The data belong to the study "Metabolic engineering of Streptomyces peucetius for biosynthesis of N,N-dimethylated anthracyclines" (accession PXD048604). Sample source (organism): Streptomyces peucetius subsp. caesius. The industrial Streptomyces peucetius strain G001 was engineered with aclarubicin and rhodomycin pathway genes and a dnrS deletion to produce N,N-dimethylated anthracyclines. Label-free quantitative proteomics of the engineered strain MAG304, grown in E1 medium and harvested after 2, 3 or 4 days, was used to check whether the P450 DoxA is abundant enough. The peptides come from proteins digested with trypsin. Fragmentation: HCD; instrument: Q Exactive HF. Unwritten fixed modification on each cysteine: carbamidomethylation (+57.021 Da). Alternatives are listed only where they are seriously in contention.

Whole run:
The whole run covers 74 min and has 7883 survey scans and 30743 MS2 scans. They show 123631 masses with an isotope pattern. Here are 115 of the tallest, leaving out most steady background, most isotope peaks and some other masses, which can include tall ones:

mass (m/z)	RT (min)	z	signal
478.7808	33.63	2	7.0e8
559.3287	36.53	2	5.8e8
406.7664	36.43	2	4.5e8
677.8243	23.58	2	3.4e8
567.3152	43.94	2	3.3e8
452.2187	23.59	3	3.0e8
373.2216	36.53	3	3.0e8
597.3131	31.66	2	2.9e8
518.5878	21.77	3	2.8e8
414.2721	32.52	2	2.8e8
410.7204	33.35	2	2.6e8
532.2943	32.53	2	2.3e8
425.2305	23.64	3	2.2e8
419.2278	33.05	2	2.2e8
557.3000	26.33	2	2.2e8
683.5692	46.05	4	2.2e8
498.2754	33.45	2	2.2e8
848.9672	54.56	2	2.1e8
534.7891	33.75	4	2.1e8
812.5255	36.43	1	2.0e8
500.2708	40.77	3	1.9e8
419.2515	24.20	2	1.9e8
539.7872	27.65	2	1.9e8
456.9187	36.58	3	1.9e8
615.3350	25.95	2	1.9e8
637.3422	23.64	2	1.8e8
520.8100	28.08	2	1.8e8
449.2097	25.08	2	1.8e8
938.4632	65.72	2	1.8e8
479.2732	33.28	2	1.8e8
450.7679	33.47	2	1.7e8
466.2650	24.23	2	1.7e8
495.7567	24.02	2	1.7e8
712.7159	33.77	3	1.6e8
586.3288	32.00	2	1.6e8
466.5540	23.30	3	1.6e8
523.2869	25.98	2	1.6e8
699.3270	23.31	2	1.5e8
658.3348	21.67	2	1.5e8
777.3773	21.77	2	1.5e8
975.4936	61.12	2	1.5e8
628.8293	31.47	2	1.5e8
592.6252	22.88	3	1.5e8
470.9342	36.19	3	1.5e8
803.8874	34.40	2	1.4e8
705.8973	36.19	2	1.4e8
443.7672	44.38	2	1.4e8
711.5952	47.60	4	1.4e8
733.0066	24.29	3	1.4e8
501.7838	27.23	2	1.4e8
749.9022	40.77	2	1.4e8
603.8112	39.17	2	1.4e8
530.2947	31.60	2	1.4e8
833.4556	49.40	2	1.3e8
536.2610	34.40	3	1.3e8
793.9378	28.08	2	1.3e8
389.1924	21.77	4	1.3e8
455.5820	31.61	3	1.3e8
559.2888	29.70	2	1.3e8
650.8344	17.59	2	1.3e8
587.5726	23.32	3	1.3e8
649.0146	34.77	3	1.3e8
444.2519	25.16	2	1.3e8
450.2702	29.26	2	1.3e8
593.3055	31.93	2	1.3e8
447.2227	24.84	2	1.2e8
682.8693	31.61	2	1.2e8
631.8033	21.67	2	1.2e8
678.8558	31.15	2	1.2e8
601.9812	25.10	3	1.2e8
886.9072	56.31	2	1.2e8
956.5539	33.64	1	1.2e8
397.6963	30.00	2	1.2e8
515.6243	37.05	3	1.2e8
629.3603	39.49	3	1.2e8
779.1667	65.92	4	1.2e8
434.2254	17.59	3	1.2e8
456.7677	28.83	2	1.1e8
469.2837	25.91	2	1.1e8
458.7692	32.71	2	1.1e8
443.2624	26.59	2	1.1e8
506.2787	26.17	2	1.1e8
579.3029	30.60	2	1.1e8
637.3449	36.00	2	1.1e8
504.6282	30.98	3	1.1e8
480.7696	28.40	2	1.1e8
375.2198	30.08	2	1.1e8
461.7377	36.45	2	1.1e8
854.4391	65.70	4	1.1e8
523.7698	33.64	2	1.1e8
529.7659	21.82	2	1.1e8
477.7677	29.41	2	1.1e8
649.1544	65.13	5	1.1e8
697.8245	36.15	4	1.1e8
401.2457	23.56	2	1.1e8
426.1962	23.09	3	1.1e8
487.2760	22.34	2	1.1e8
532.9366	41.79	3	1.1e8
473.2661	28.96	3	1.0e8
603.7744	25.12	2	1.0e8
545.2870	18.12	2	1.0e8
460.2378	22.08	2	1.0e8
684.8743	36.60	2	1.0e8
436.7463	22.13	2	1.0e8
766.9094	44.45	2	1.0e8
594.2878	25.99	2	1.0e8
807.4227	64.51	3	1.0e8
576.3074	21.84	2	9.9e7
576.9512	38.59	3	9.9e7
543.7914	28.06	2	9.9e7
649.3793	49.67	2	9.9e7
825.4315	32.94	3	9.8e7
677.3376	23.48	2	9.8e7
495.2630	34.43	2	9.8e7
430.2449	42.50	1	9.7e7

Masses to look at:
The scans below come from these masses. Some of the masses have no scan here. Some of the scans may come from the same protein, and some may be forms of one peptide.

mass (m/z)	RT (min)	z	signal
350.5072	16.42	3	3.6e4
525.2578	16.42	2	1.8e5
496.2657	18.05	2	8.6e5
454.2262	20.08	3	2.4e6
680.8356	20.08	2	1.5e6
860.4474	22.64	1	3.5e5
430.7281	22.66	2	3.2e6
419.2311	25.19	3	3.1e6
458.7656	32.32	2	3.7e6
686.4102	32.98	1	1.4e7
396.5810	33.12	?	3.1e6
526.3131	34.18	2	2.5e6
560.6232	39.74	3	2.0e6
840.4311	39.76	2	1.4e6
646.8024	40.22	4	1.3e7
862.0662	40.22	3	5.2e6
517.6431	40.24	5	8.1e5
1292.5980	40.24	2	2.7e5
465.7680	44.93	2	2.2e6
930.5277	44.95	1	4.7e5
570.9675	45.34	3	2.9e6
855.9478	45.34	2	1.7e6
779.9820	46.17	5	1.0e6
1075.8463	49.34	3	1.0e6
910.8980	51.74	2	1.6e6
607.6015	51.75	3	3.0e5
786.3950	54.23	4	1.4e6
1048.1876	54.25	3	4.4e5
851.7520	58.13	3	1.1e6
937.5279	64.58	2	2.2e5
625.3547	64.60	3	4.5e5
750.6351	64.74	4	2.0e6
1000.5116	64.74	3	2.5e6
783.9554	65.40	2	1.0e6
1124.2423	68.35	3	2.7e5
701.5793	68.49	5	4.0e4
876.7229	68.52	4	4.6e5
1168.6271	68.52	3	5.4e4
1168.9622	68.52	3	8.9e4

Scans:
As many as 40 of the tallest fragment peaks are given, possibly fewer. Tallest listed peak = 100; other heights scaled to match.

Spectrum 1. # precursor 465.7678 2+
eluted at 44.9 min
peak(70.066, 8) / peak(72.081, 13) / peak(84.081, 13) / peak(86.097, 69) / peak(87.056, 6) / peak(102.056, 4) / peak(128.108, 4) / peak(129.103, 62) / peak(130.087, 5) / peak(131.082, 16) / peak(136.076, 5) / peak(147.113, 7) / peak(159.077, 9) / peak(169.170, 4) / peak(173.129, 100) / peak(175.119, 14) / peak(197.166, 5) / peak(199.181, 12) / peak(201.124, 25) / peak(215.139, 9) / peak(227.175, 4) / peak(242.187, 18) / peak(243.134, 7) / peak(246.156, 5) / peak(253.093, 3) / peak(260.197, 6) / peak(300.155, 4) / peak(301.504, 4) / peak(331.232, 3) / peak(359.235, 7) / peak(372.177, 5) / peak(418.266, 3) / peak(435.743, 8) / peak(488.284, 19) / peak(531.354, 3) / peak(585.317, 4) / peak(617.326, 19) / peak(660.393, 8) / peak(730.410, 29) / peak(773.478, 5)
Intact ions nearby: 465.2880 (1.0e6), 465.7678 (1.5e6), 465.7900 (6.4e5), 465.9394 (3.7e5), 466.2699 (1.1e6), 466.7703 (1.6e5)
Peptide call: SILEEIAR (99%)
Labelled peaks: 175.119 y1 +R, 246.156 y2 +A, 488.284 y4 +EI, 617.326 y5 +E, 730.410 y6 +L, 201.124 b2 +SI, 173.129 a2, 199.181 int IL-CO, 215.139 int LE-CO, 227.175 int IL, 243.134 int LE, 372.177 int LEE, 86.097 imm. L/I, 102.056 imm. E

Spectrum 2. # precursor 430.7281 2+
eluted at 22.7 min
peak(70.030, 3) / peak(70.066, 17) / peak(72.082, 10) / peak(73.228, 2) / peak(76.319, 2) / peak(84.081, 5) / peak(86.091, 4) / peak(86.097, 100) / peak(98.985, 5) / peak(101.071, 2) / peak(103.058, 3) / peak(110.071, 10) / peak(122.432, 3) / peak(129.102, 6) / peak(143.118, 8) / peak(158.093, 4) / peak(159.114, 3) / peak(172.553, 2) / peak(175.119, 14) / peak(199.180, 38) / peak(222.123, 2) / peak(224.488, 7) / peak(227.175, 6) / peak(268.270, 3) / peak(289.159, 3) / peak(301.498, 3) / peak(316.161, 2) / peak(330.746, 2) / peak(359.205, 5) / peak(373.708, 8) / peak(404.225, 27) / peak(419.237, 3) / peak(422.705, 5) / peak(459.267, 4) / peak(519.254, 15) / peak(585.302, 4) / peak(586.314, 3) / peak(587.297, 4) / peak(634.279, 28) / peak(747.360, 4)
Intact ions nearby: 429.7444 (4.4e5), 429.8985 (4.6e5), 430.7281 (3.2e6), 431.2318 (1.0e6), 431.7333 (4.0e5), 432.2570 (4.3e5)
Peptide call: LLDDAGTR (90%)
Labelled peaks: 175.119 y1 +R, 404.225 y4 +AGT, 519.254 y5 +D, 634.279 y6 +D, 747.360 y7 +L, 227.175 b2 +LL, 158.093 y1-NH3, 316.161 y3-NH3, 199.180 a2, 86.097 imm. L/I

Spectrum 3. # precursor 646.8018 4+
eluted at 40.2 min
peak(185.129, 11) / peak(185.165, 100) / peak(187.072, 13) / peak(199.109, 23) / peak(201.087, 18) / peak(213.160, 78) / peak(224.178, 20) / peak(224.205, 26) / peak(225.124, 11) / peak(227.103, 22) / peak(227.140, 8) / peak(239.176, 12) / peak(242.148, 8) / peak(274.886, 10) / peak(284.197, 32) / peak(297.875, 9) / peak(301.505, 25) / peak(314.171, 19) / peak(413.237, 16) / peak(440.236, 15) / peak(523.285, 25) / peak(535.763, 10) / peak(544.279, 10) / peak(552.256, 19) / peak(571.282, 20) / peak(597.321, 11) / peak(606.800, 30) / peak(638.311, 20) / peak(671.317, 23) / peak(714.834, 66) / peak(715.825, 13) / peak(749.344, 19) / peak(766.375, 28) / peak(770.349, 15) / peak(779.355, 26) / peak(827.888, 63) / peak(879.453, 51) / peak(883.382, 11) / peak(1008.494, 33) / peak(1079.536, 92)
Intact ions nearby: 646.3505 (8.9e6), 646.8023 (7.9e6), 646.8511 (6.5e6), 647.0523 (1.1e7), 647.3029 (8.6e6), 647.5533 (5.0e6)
Peptide call: VALMEAGEEPESEAAMAAAEEHRR (90%)
Labelled peaks: 597.321 y4, 535.763 y9++, 571.282 y10++ +A, 606.800 y11++ +A, 671.317 y12++ +E, 714.834 y13++ +S, 779.355 y14++ +E, 827.888 y15++ +P, 552.256 y15+++, 284.197 b3 +VAL, 544.279 b5 +ME, 770.349 y14-H2O++, 883.382 y16-H2O++

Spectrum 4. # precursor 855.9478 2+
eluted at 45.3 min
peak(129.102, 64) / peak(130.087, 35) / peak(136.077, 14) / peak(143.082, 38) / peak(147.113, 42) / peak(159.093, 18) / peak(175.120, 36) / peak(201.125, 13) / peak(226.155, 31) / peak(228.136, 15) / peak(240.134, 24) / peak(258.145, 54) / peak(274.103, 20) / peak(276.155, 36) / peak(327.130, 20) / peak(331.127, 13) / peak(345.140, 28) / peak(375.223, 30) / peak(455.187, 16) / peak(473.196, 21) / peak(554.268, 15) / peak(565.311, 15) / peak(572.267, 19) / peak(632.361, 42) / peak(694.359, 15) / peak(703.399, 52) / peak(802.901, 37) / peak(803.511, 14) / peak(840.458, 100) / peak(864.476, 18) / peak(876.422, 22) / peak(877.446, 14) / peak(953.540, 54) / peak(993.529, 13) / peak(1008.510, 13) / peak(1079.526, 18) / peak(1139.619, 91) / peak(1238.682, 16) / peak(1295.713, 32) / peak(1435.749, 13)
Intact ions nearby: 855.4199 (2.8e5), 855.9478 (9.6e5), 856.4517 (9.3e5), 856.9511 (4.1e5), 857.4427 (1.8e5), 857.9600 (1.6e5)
Peptide call: AASDAGVWLHAGSIVEK (99%)
Labelled peaks: 147.113 y1 +K, 276.155 y2 +E, 375.223 y3 +V, 632.361 y6 +GSI, 703.399 y7 +A, 840.458 y8 +H, 953.540 y9 +L, 1139.619 y10 +W, 1238.682 y11 +V, 1295.713 y12 +G, 143.082 b2 +AA, 345.140 b4 +SD, 473.196 b6 +AG, 572.267 b7 +V, 1079.526 b11, 129.102 y1-H2O, 130.087 y1-NH3, 258.145 y2-H2O, 327.130 b4-H2O, 455.187 b6-H2O, 201.125 int SI, 228.136 int AGV, 274.103 int ASD, 331.127 int SDAG, 159.093 imm. W

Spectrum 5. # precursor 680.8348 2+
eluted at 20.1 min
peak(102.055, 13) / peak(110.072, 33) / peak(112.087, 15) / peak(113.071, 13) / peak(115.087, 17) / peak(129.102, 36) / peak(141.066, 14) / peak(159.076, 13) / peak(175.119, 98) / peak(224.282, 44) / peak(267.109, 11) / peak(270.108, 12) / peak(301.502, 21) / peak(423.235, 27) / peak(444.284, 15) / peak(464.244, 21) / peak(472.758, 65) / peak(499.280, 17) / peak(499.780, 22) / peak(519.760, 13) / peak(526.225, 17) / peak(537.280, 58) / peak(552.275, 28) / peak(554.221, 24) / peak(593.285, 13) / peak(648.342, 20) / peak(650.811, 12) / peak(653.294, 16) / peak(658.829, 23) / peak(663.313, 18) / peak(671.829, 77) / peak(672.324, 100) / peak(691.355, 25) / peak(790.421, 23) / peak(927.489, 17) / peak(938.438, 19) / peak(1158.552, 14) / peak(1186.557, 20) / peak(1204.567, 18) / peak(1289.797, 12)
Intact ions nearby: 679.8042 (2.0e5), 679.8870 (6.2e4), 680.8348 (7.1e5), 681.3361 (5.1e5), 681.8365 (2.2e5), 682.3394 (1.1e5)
Peptide call: ASEEHVREFTR (99%)
Labelled peaks: 175.119 y1 +R, 423.235 y3 +FT, 552.275 y4 +E, 472.758 y7++ +HVR, 537.280 y8++ +E, 159.076 b2 +AS, 554.221 b5 +EEH, 653.294 b6 +V, 938.438 b8 +RE, 1186.557 b10 +FT, 691.355 y5-NH3, 790.421 y6-NH3, 927.489 y7-NH3, 464.244 y7-NH3++, 593.285 y9-NH3++, 141.066 b2-H2O, 270.108 b3-H2O, 526.225 a5, 1158.552 a10, 671.829 prec-H2O++, 672.324 prec-NH3++, 267.109 int EH, 102.055 imm. E, 110.072 imm. H, 112.087 imm. R-NH3

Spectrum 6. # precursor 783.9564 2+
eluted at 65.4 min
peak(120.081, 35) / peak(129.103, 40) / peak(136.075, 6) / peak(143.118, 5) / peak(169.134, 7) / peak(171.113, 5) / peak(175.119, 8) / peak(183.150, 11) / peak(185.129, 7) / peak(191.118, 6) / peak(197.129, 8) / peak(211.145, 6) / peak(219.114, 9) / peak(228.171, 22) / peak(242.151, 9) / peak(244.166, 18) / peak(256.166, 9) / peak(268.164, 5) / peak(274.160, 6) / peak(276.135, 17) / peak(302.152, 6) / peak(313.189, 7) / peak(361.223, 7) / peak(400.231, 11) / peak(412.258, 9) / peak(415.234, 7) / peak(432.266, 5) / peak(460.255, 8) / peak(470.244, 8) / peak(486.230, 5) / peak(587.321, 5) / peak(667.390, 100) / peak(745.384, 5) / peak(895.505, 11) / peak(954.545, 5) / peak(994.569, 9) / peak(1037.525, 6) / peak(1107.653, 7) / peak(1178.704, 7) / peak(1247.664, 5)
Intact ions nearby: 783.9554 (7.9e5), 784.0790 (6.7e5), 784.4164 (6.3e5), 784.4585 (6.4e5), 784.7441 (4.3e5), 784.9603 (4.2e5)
Peptide call: FAGLALVLDPGLPAGR (99%)
Labelled peaks: 175.119 y1 +R, 400.231 y4 +PAG, 667.390 y7 +PGL, 895.505 y9 +LD, 994.569 y10 +V, 1107.653 y11 +L, 219.114 b2 +FA, 276.135 b3 +G, 460.255 b5 +LA, 191.118 a2, 143.118 int GL-CO, 171.113 int GL, 183.150 int LP-CO, 185.129 int LA, 211.145 int LP, 242.151 int AGL, 268.164 int PGL, 313.189 int AGLA, 120.081 imm. F

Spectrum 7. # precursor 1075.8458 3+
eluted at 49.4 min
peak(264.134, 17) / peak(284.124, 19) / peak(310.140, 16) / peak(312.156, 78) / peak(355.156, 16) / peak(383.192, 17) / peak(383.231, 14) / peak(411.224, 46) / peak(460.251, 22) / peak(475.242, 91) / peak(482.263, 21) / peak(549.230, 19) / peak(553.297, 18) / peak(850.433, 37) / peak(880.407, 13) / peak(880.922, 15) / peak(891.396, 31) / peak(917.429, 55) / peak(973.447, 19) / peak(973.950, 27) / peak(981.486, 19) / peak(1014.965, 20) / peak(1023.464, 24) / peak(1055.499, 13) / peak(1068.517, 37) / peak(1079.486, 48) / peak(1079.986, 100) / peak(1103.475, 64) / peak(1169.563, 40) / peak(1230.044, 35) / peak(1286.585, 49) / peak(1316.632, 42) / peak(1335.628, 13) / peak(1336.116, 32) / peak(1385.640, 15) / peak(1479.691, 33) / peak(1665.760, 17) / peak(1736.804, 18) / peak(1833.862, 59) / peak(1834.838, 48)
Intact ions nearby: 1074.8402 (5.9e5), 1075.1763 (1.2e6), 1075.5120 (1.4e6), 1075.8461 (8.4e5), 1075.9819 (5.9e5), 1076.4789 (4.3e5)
Peptide call: AVAPDVVIAN(+0.98)DPDADRCAVAVPDETADGGWR at M+2 (90%)
Labelled peaks: 475.242 y4, 891.396 y8, 1103.475 y10 +PD, 880.407 y16++, 973.447 y18++ +AD, 1079.486 y20++ +PD, 1230.044 y23++ +AN(+0.98)D, 1286.585 y24++ +I, 1336.116 y25++ +V, 1385.640 y26++ +V, 553.297 b6, 1833.862 b18-H2O, 1834.838 b18-NH3, 917.429 b18-H2O++, 284.124 int APD, 312.156 int PDV, 383.192 int VAPD, 411.224 int PDVV, 973.950 y18++ isotope, 1079.986 y20++ isotope

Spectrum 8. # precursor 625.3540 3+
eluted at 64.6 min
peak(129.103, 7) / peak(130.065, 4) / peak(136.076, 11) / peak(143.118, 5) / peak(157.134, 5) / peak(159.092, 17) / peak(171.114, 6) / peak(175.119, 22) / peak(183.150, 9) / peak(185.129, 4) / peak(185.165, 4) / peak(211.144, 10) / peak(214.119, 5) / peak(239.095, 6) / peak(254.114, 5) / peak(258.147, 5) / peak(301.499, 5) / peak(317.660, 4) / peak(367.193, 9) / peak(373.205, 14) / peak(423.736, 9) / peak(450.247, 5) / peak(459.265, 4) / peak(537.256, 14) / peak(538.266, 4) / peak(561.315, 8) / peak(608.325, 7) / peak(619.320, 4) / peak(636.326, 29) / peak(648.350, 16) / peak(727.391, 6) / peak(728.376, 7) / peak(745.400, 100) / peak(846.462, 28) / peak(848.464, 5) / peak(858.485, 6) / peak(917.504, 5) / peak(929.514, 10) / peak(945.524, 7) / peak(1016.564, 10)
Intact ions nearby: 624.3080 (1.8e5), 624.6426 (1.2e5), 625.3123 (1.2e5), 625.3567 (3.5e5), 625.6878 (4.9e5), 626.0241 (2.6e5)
Peptide call: WAAHAVPLVALPSSLWR (99%)
Labelled peaks: 175.119 y1 +R, 561.315 y4 +SLW, 648.350 y5 +S, 745.400 y6 +P, 373.205 y6++, 858.485 y7 +L, 929.514 y8 +A, 537.256 b5, 636.326 b6 +V, 367.193 b7++ +P, 846.462 b8 +L, 423.736 b8++, 945.524 b9 +V, 1016.564 b10 +A, 727.391 y6-H2O, 728.376 y6-NH3, 143.118 int AV-CO, 157.134 int AL-CO, 171.114 int AV, 183.150 int PL-CO, 185.129 int AL, 211.144 int PL, 159.092 imm. W

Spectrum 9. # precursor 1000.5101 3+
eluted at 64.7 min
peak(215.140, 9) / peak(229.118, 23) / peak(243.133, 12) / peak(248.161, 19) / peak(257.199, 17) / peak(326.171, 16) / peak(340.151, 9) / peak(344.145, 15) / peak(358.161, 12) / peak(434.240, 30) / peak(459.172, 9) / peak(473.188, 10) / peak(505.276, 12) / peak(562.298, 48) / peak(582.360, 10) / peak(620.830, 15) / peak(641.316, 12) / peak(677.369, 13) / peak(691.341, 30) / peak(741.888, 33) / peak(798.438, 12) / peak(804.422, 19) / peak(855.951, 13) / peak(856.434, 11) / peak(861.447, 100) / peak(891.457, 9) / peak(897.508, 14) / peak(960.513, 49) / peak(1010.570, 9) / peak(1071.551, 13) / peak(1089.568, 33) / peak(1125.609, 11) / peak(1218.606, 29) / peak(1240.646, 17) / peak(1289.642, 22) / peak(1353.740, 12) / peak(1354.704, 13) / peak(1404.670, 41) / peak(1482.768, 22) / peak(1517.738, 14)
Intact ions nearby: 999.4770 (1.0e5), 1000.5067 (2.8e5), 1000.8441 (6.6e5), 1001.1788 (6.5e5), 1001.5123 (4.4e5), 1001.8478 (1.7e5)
Peptide call: KKPVESLDLDDLEIDAEEVGLEGAWTK (99%)
Labelled peaks: 248.161 y2 +TK, 434.240 y3 +W, 505.276 y4 +A, 562.298 y5 +G, 691.341 y6 +E, 804.422 y7 +L, 861.447 y8 +G, 960.513 y9 +V, 1089.568 y10 +E, 1218.606 y11 +E, 1289.642 y12 +A, 1404.670 y13 +D, 1517.738 y14 +I, 257.199 b2 +KK, 582.360 b5 +PVE, 897.508 b8 +SLD, 1010.570 b9 +L, 1125.609 b10 +D, 1240.646 b11 +D, 620.830 b11++, 1353.740 b12 +L, 677.369 b12++, 1482.768 b13 +E, 741.888 b13++, 798.438 b14++ +I, 855.951 b15++ +D, 891.457 b16++ +A, 1071.551 y10-H2O, 215.140 int LE-CO, 229.118 int VE, 243.133 int LE, 326.171 int PVE, 340.151 int DLE-H2O, 344.145 int DLD, 358.161 int DLE, 459.172 int DLDD, 473.188 int DDLE, 641.316 int PVESLD

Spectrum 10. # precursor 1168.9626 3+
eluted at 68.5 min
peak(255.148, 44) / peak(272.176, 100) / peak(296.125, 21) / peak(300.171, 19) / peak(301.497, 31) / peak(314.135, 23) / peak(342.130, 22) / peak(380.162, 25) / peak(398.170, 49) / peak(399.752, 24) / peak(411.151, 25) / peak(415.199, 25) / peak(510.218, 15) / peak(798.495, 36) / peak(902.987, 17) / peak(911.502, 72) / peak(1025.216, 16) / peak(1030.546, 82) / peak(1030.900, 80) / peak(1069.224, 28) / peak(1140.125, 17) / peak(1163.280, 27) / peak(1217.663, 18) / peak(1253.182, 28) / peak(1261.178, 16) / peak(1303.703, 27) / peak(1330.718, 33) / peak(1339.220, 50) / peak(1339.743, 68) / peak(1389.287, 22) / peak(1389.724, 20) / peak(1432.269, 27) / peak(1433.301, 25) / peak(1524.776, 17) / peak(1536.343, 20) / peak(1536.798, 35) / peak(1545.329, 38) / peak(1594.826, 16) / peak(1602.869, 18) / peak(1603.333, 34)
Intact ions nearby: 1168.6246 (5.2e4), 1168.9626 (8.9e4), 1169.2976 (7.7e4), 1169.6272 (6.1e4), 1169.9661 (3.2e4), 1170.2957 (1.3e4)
Peptide call: WIDPESVATAVITAIDLPRDAEINDLTVRPGR at M+1 (90%)
Labelled peaks: 798.495 y7, 399.752 y7++, 911.502 y16++, 1217.663 y22++, 1253.182 y23++ +A, 1303.703 y24++ +T, 1339.220 y25++ +A, 1432.269 y27++ +SV, 1545.329 y29++ +PE, 1602.869 y30++ +D, 300.171 b2 +WI, 415.199 b3 +D, 1594.826 y14-NH3, 902.987 y16-NH3++, 1330.718 y25-NH3++, 1536.343 y29-H2O++, 1536.798 y29-NH3++, 272.176 a2, 296.125 int PES-H2O, 314.135 int PES, 342.130 int DPE

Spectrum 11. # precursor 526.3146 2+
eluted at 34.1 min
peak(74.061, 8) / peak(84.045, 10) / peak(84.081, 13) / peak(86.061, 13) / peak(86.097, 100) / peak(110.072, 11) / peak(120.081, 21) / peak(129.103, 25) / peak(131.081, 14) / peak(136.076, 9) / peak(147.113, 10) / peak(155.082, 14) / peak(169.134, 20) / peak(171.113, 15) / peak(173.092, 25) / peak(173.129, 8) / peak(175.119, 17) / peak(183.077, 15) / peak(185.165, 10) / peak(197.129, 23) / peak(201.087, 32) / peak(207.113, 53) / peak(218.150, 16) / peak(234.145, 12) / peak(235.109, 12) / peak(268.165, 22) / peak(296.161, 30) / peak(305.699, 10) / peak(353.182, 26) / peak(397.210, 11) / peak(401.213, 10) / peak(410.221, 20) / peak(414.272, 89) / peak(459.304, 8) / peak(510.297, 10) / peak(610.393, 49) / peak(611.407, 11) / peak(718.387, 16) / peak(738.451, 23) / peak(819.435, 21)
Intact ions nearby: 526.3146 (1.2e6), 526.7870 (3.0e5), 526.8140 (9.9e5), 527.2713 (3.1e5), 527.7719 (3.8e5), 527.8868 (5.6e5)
Peptide call: EALGAPVPVAK (99%)
Labelled peaks: 147.113 y1 +K, 218.150 y2 +A, 414.272 y4 +PV, 610.393 y6 +PV, 305.699 y6++, 738.451 y8 +GA, 201.087 b2 +EA, 129.103 y1-H2O, 183.077 b2-H2O, 296.161 b3-H2O, 353.182 b4-H2O, 173.092 a2, 169.134 int PV-CO, 171.113 int LG, 197.129 int PV, 268.165 int APV, 84.045 imm. E-H2O, 84.081 imm. K-NH3, 86.097 imm. L/I

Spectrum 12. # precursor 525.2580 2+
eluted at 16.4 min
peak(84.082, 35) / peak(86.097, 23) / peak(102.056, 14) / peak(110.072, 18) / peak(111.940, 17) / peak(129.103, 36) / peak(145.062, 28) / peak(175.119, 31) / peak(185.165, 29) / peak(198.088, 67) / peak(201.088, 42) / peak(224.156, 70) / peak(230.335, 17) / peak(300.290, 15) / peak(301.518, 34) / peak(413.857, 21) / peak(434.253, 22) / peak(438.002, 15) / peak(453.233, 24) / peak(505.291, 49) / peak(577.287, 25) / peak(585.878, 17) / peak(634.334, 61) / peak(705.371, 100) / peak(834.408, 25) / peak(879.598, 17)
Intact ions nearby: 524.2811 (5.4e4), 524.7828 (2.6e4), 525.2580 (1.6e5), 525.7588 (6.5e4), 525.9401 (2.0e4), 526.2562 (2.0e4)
Peptide call: GSAEAEAMRK (99%)
Labelled peaks: 434.253 y3 +MRK, 505.291 y4 +A, 634.334 y5 +E, 705.371 y6 +A, 834.408 y7 +E, 453.233 y8++ +A, 145.062 b2 +GS, 129.103 y1-H2O, 198.088 b3-H2O, 201.088 int AE, 84.082 imm. K-NH3, 102.056 imm. E

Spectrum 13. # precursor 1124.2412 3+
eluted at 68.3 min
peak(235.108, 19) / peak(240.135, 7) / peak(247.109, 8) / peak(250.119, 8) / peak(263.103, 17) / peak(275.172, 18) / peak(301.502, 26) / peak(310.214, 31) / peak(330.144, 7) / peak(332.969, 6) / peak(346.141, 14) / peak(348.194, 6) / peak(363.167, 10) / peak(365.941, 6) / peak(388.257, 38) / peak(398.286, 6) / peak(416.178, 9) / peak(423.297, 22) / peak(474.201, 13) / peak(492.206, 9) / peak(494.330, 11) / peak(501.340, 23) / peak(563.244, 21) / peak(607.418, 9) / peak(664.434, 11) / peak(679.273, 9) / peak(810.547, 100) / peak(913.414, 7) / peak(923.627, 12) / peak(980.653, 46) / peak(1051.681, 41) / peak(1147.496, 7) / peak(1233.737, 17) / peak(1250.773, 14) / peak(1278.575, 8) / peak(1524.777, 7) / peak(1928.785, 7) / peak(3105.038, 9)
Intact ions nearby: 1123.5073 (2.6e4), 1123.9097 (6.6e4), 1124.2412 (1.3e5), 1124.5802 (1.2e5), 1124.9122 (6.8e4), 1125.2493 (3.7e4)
Peptide call: no confident match

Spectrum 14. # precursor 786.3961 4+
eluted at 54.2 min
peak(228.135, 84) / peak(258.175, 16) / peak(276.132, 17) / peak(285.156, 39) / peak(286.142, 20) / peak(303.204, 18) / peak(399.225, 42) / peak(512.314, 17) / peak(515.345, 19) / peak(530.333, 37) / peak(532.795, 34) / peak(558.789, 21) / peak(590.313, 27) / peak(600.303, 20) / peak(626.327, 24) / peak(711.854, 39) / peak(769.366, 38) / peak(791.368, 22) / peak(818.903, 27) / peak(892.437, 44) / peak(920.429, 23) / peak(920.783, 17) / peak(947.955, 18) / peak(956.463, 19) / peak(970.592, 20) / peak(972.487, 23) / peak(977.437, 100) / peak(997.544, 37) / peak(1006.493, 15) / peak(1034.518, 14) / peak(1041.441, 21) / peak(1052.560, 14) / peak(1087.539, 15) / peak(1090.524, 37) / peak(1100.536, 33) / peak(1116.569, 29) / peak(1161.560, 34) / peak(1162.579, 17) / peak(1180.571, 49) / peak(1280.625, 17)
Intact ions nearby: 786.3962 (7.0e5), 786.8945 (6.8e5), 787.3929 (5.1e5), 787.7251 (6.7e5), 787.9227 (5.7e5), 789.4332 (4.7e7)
Peptide call: NIGVAEAKGEYVQFVDQDDYLASDALRR (90%)
Labelled peaks: 515.345 y4, 258.175 y4++, 532.795 y9++, 590.313 y10++ +D, 711.854 y12++ +QD, 769.366 y13++ +D, 818.903 y14++ +V, 892.437 y15++ +F, 956.463 y16++ +Q, 1087.539 y18++ +YV, 1180.571 y20++ +GE, 972.487 y26+++, 228.135 b2 +NI, 285.156 b3 +G, 1162.579 y10-NH3, 947.955 y16-NH3++

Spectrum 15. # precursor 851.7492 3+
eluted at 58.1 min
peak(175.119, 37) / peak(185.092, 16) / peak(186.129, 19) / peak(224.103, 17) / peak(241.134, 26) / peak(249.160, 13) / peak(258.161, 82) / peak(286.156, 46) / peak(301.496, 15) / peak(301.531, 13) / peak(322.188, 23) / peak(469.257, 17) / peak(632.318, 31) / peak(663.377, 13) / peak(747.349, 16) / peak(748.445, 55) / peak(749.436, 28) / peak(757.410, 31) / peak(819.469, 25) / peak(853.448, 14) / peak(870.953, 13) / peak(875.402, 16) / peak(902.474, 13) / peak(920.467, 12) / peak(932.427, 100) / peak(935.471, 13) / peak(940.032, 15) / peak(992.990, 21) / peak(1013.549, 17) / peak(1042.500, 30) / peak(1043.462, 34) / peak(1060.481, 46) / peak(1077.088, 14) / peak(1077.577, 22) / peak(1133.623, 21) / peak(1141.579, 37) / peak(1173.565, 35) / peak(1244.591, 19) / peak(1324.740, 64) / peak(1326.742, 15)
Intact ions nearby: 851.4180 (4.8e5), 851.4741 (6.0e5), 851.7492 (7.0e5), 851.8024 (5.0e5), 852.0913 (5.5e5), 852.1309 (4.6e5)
Peptide call: DAKIDTLYEGTTAIQGQDYFFR at M+1 (99%)
Labelled peaks: 175.119 y1 +R, 322.188 y2 +F, 469.257 y3 +F, 632.318 y4 +Y, 747.349 y5 +D, 875.402 y6 +Q, 932.427 y7 +G, 1060.481 y8 +Q, 1173.565 y9 +I, 1244.591 y10 +A, 757.410 b7, 920.467 b8 +Y, 1042.500 b19++, 1043.462 y8-NH3, 902.474 b8-H2O

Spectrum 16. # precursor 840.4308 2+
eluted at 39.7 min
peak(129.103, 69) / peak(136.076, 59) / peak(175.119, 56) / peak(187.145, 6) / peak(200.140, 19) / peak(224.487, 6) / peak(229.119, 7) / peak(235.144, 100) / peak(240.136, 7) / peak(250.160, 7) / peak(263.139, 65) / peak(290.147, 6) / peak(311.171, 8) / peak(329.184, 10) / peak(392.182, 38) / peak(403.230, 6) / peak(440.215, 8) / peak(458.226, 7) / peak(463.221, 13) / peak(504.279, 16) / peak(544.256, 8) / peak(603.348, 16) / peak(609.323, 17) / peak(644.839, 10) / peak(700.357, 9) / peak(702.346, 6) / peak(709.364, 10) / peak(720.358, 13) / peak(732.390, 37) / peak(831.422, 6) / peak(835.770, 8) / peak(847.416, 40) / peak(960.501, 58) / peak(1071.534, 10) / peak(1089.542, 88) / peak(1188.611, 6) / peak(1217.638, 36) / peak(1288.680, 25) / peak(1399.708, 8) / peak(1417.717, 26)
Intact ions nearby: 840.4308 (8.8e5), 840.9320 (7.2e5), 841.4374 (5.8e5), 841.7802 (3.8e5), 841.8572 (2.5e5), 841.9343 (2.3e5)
Peptide call: YVEAKELDEVTLDR (99%)
Labelled peaks: 175.119 y1 +R, 290.147 y2 +D, 403.230 y3 +L, 504.279 y4 +T, 603.348 y5 +V, 732.390 y6 +E, 847.416 y7 +D, 960.501 y8 +L, 1089.542 y9 +E, 1217.638 y10 +K, 609.323 y10++, 1288.680 y11 +A, 644.839 y11++, 1417.717 y12 +E, 709.364 y12++, 263.139 b2 +YV, 392.182 b3 +E, 463.221 b4 +A, 720.358 b6 +KE, 1071.534 y9-H2O, 1399.708 y12-H2O, 700.357 y12-H2O++, 702.346 b6-H2O, 235.144 a2, 831.422 prec-H2O++, 200.140 int AK, 229.119 int VE, 311.171 int EAK-H2O, 329.184 int EAK, 458.226 int EAKE, 136.076 imm. Y

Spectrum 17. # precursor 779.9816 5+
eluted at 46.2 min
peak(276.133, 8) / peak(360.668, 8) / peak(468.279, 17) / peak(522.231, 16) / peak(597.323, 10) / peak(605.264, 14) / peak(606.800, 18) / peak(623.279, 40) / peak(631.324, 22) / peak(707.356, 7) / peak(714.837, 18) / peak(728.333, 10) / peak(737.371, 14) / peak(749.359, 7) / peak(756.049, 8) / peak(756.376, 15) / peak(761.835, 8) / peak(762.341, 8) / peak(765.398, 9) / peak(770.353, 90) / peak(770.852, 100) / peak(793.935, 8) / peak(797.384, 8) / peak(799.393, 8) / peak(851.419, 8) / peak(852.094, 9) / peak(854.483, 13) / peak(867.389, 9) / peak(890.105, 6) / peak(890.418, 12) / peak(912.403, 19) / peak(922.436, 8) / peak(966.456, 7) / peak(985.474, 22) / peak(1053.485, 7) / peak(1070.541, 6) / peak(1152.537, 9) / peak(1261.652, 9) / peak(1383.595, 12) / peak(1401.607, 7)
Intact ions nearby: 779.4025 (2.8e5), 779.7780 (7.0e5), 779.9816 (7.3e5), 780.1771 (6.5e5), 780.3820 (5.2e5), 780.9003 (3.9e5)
Peptide call: RSYDTPPPALEDGTEFSQSDDARYQTIPSELRPR at M+1 (60%)
Labelled peaks: 854.483 y7, 793.935 y13++, 756.049 y19+++, 890.105 y23+++, 522.231 b4, 623.279 b5 +T, 360.668 b6++ +P, 985.474 b9 +PPA, 605.264 b5-H2O

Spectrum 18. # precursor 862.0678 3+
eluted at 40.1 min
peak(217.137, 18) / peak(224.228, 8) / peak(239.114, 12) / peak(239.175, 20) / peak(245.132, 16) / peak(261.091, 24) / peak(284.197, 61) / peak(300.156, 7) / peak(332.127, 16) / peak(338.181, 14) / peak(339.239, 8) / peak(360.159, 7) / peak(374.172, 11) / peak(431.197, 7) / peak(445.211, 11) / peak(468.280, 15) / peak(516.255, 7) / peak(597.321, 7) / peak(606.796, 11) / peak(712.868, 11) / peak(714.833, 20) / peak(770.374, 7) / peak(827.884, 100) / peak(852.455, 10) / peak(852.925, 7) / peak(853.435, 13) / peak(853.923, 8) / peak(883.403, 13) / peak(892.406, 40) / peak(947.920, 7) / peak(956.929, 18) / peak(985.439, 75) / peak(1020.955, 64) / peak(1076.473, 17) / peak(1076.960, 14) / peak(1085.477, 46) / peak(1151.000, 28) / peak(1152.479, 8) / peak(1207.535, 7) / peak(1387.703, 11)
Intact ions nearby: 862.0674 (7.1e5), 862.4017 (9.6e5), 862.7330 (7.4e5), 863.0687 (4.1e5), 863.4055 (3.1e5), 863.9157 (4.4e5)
Same neutral mass as scan 3, at another charge and at about the same time. The peaks in common include that scan's b3, y4, y11++, y13++ and y15++.
Peptide call: VALMEAGEEPESEAAMAAAEEHRR (99%)
Labelled peaks: 468.280 y3 +HRR, 597.321 y4 +E, 606.796 y11++, 714.833 y13++ +SE, 827.884 y15++ +PE, 892.406 y16++ +E, 956.929 y17++ +E, 985.439 y18++ +G, 1020.955 y19++ +A, 1085.477 y20++ +E, 1151.000 y21++ +M, 1207.535 y22++ +L, 284.197 b3 +VAL, 883.403 y16-H2O++, 947.920 y17-H2O++, 1076.473 y20-H2O++, 1076.960 y20-NH3++, 217.137 int LM-CO, 245.132 int LM, 261.091 int ME, 332.127 int MEA, 374.172 int LME, 445.211 int ALME

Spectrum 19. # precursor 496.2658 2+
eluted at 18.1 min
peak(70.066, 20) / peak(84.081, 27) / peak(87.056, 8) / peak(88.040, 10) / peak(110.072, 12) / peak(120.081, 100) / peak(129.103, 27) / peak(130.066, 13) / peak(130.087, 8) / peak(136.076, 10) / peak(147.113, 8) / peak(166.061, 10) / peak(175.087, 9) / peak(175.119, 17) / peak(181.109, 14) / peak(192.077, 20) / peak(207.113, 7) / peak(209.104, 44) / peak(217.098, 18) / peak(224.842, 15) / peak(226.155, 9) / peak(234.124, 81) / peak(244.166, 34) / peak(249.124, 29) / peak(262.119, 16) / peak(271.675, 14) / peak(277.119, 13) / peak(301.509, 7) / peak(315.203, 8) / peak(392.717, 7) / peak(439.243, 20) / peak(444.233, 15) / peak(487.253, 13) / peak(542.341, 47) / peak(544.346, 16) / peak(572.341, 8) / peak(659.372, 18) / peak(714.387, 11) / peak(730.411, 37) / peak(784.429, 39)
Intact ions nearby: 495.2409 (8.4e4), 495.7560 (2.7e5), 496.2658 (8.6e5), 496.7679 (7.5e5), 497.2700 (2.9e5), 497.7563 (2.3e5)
Peptide call: NFADKTAPK (99%)
Labelled peaks: 147.113 y1 +K, 244.166 y2 +P, 315.203 y3 +A, 544.346 y5 +KT, 659.372 y6 +D, 730.411 y7 +A, 439.243 y8++ +F, 262.119 b2 +NF, 129.103 y1-H2O, 130.087 y1-NH3, 226.155 y2-H2O, 87.056 a1, 234.124 a2, 70.066 imm. P, 84.081 imm. K-NH3, 88.040 imm. D, 120.081 imm. F

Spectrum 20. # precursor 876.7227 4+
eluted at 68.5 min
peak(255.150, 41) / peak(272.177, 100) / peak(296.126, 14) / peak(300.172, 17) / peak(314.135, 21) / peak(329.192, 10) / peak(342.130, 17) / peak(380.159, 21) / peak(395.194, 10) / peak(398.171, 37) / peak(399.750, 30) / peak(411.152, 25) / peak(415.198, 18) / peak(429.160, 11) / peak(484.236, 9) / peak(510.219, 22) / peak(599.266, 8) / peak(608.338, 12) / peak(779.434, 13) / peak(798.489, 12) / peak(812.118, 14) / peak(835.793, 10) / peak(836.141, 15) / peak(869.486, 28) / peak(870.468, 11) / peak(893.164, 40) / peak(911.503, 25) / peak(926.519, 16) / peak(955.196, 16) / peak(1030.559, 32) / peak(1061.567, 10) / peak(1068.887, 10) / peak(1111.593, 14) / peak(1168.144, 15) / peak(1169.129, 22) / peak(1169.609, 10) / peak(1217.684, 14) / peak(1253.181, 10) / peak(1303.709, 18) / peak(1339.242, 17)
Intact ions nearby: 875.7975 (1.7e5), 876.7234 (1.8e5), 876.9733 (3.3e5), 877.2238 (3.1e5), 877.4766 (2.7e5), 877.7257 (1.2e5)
Peptide call: WIDPESVATAVITAIDLPRDAEINDLTVRPGR (90%)
Labelled peaks: 329.192 y3 +PGR, 798.489 y7, 399.750 y7++, 911.503 y16++, 1111.593 y20++, 1168.144 y21++ +I, 1217.684 y22++ +V, 812.118 y22+++, 1253.181 y23++ +A, 835.793 y23+++, 1303.709 y24++ +T, 869.486 y24+++, 1339.242 y25++ +A, 893.164 y25+++, 955.196 y27+++ +SV, 1030.559 y29+++ +PE, 1068.887 y30+++ +D, 300.172 b2 +WI, 415.198 b3 +D, 272.177 a2, 296.126 int PES-H2O, 314.135 int PES, 342.130 int DPE, 429.160 int DPES

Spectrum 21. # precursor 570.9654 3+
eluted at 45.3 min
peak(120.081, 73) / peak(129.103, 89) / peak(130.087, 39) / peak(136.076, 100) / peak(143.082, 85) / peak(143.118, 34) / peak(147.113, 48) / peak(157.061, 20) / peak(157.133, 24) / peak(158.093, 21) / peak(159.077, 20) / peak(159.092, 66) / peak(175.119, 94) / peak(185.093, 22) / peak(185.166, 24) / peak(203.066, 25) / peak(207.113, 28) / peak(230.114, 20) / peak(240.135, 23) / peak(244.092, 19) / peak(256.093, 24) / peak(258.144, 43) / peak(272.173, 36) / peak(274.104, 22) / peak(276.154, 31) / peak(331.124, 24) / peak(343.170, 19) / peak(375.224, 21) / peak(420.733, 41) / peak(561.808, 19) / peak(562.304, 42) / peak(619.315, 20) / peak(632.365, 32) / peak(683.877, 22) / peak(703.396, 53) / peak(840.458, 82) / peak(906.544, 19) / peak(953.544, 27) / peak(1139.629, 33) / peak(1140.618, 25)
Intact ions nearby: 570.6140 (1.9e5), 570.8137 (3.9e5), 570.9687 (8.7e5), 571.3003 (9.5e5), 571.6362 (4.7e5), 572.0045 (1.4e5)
The same neutral mass as scan 4, in a different charge state and at about the same time. The peaks in common include scan 4's y1, y2, y3, y6, y7, y8, y9 and y10.
Peptide call: AASDAGVWLHAGSIVEK (99%)
Labelled peaks: 147.113 y1 +K, 276.154 y2 +E, 375.224 y3 +V, 632.365 y6 +GSI, 703.396 y7 +A, 840.458 y8 +H, 420.733 y8++, 953.544 y9 +L, 1139.629 y10 +W, 683.877 y13++ +AGV, 143.082 b2 +AA, 230.114 b3 +S, 129.103 y1-H2O, 130.087 y1-NH3, 258.144 y2-H2O, 561.808 y10-NH3++, 159.077 int AS, 203.066 int SD, 244.092 int DAG, 256.093 int ASD-H2O, 274.104 int ASD, 331.124 int SDAG, 159.092 imm. W

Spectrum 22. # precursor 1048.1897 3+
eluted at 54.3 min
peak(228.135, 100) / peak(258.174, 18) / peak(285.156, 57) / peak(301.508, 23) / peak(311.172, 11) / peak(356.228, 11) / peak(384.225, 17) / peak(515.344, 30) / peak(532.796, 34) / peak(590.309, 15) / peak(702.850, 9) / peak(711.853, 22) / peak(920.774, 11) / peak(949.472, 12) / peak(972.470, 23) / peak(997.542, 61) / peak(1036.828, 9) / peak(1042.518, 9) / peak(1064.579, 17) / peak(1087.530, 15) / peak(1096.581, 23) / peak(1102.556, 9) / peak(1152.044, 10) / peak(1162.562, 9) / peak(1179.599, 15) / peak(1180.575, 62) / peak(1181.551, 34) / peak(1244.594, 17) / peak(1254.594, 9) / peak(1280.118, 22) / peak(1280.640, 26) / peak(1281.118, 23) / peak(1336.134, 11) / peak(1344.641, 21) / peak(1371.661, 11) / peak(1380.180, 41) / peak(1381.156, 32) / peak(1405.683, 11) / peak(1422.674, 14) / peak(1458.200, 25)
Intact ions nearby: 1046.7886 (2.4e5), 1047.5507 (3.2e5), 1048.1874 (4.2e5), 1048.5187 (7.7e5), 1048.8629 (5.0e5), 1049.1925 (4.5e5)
The same neutral mass as scan 14, at another charge and at about the same time. Shared peaks include scan 14's y4, y4++, y9++, y10++, y12++, y18++, y20++ and y26+++.
Peptide call: NIGVAEAKGEYVQFVDQDDYLASDALRR (90%)
Labelled peaks: 515.344 y4, 258.174 y4++, 1064.579 y9, 532.796 y9++, 1179.599 y10 +D, 590.309 y10++, 1422.674 y12 +QD, 711.853 y12++, 1087.530 y18++, 1152.044 y19++ +E, 1180.575 y20++ +G, 1244.594 y21++ +K, 1280.118 y22++ +A, 1344.641 y23++ +E, 1380.180 y24++ +A, 1458.200 y26++ +GV, 972.470 y26+++, 228.135 b2 +NI, 285.156 b3 +G, 384.225 b4 +V, 1162.562 y10-NH3, 1405.683 y12-NH3, 702.850 y12-H2O++, 1336.134 y23-NH3++, 1371.661 y24-NH3++, 356.228 a4, 1042.518 prec-NH3+++

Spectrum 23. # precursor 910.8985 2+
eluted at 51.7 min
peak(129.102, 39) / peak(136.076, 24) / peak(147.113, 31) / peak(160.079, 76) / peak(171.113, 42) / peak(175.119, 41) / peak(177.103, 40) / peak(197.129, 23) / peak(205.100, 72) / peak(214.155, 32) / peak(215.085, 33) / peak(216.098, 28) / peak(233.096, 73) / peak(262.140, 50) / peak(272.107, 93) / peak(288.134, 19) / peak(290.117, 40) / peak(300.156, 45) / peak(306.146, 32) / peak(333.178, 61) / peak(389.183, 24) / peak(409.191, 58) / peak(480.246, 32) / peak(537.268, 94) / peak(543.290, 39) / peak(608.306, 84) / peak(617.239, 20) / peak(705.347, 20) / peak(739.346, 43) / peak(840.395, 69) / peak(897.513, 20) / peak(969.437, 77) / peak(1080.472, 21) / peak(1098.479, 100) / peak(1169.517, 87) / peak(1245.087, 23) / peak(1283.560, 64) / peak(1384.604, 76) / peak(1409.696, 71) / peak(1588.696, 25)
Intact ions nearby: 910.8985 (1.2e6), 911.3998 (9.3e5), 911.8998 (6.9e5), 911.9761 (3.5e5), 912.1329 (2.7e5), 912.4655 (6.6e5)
Peptide call: MTGFTNAEETMAGFADK (99%)
Labelled peaks: 147.113 y1 +K, 262.140 y2 +D, 333.178 y3 +A, 480.246 y4 +F, 537.268 y5 +G, 608.306 y6 +A, 739.346 y7 +M, 840.395 y8 +T, 969.437 y9 +E, 1098.479 y10 +E, 1169.517 y11 +A, 1283.560 y12 +N, 1384.604 y13 +T, 1588.696 y15 +GF, 233.096 b2 +MT, 290.117 b3 +G, 129.102 y1-H2O, 1080.472 y10-H2O, 215.085 b2-H2O, 272.107 b3-H2O, 205.100 a2, 216.098 int TN, 288.134 int TGF-H2O, 306.146 int TGF

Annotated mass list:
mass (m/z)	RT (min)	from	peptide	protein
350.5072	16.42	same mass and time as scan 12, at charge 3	GSAEAEAMRK	-
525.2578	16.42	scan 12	GSAEAEAMRK	-
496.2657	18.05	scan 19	NFADKTAPK	Acyl-CoA dehydrogenase (A0ABY6I8U2)
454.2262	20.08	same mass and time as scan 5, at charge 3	ASEEHVREFTR	-
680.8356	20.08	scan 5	ASEEHVREFTR	-
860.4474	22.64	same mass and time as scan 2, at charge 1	LLDDAGTR	-
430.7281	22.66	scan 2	LLDDAGTR	-
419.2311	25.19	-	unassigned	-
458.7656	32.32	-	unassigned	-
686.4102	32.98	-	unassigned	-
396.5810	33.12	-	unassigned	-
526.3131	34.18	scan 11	EALGAPVPVAK	-
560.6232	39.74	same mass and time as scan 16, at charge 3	YVEAKELDEVTLDR	-
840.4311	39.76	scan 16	YVEAKELDEVTLDR	-
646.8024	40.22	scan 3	VALMEAGEEPESEAAMAAAEEHRR	-
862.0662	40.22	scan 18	VALMEAGEEPESEAAMAAAEEHRR	-
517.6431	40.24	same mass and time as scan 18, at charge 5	VALMEAGEEPESEAAMAAAEEHRR	-
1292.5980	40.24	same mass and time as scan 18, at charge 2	VALMEAGEEPESEAAMAAAEEHRR	-
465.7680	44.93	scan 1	SILEEIAR	Acyl-CoA dehydrogenase (A0ABY6I8U2)
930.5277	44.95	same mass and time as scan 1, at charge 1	SILEEIAR	Acyl-CoA dehydrogenase (A0ABY6I8U2)
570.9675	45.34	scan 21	AASDAGVWLHAGSIVEK	-
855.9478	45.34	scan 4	AASDAGVWLHAGSIVEK	-
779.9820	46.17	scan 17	RSYDTPPPALEDGTEFSQSDDARYQTIPSELRPR at M+1 (uncertain)	-
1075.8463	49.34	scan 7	AVAPDVVIAN(+0.98)DPDADRCAVAVPDETADGGWR at M+2	-
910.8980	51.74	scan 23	MTGFTNAEETMAGFADK	-
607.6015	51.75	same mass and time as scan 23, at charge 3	MTGFTNAEETMAGFADK	-
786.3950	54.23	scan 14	NIGVAEAKGEYVQFVDQDDYLASDALRR	-
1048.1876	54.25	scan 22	NIGVAEAKGEYVQFVDQDDYLASDALRR	-
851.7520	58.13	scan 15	DAKIDTLYEGTTAIQGQDYFFR at M+1	Acyl-CoA dehydrogenase (A0ABY6I8U2)
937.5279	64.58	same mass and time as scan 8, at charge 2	WAAHAVPLVALPSSLWR	-
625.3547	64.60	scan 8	WAAHAVPLVALPSSLWR	-
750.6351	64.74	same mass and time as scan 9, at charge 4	KKPVESLDLDDLEIDAEEVGLEGAWTK	-
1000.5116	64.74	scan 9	KKPVESLDLDDLEIDAEEVGLEGAWTK	-
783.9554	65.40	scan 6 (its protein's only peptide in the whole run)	FAGLALVLDPGLPAGR	DEAD/DEAH box helicase (A0ABY6I5E1) (rests on one peptide)
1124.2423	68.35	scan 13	unassigned	-
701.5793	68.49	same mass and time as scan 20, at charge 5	WIDPESVATAVITAIDLPRDAEINDLTVRPGR	-
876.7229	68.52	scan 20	WIDPESVATAVITAIDLPRDAEINDLTVRPGR	-
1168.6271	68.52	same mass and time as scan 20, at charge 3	WIDPESVATAVITAIDLPRDAEINDLTVRPGR	-
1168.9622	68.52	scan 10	WIDPESVATAVITAIDLPRDAEINDLTVRPGR at M+1	-

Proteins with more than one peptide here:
- Scans 1, 15 and 19: 3 peptides of Acyl-CoA dehydrogenase (OGH68_19045, A0ABY6I8U2). These scans cover residues 40-47, 332-340 and 437-458 of its 608 residues.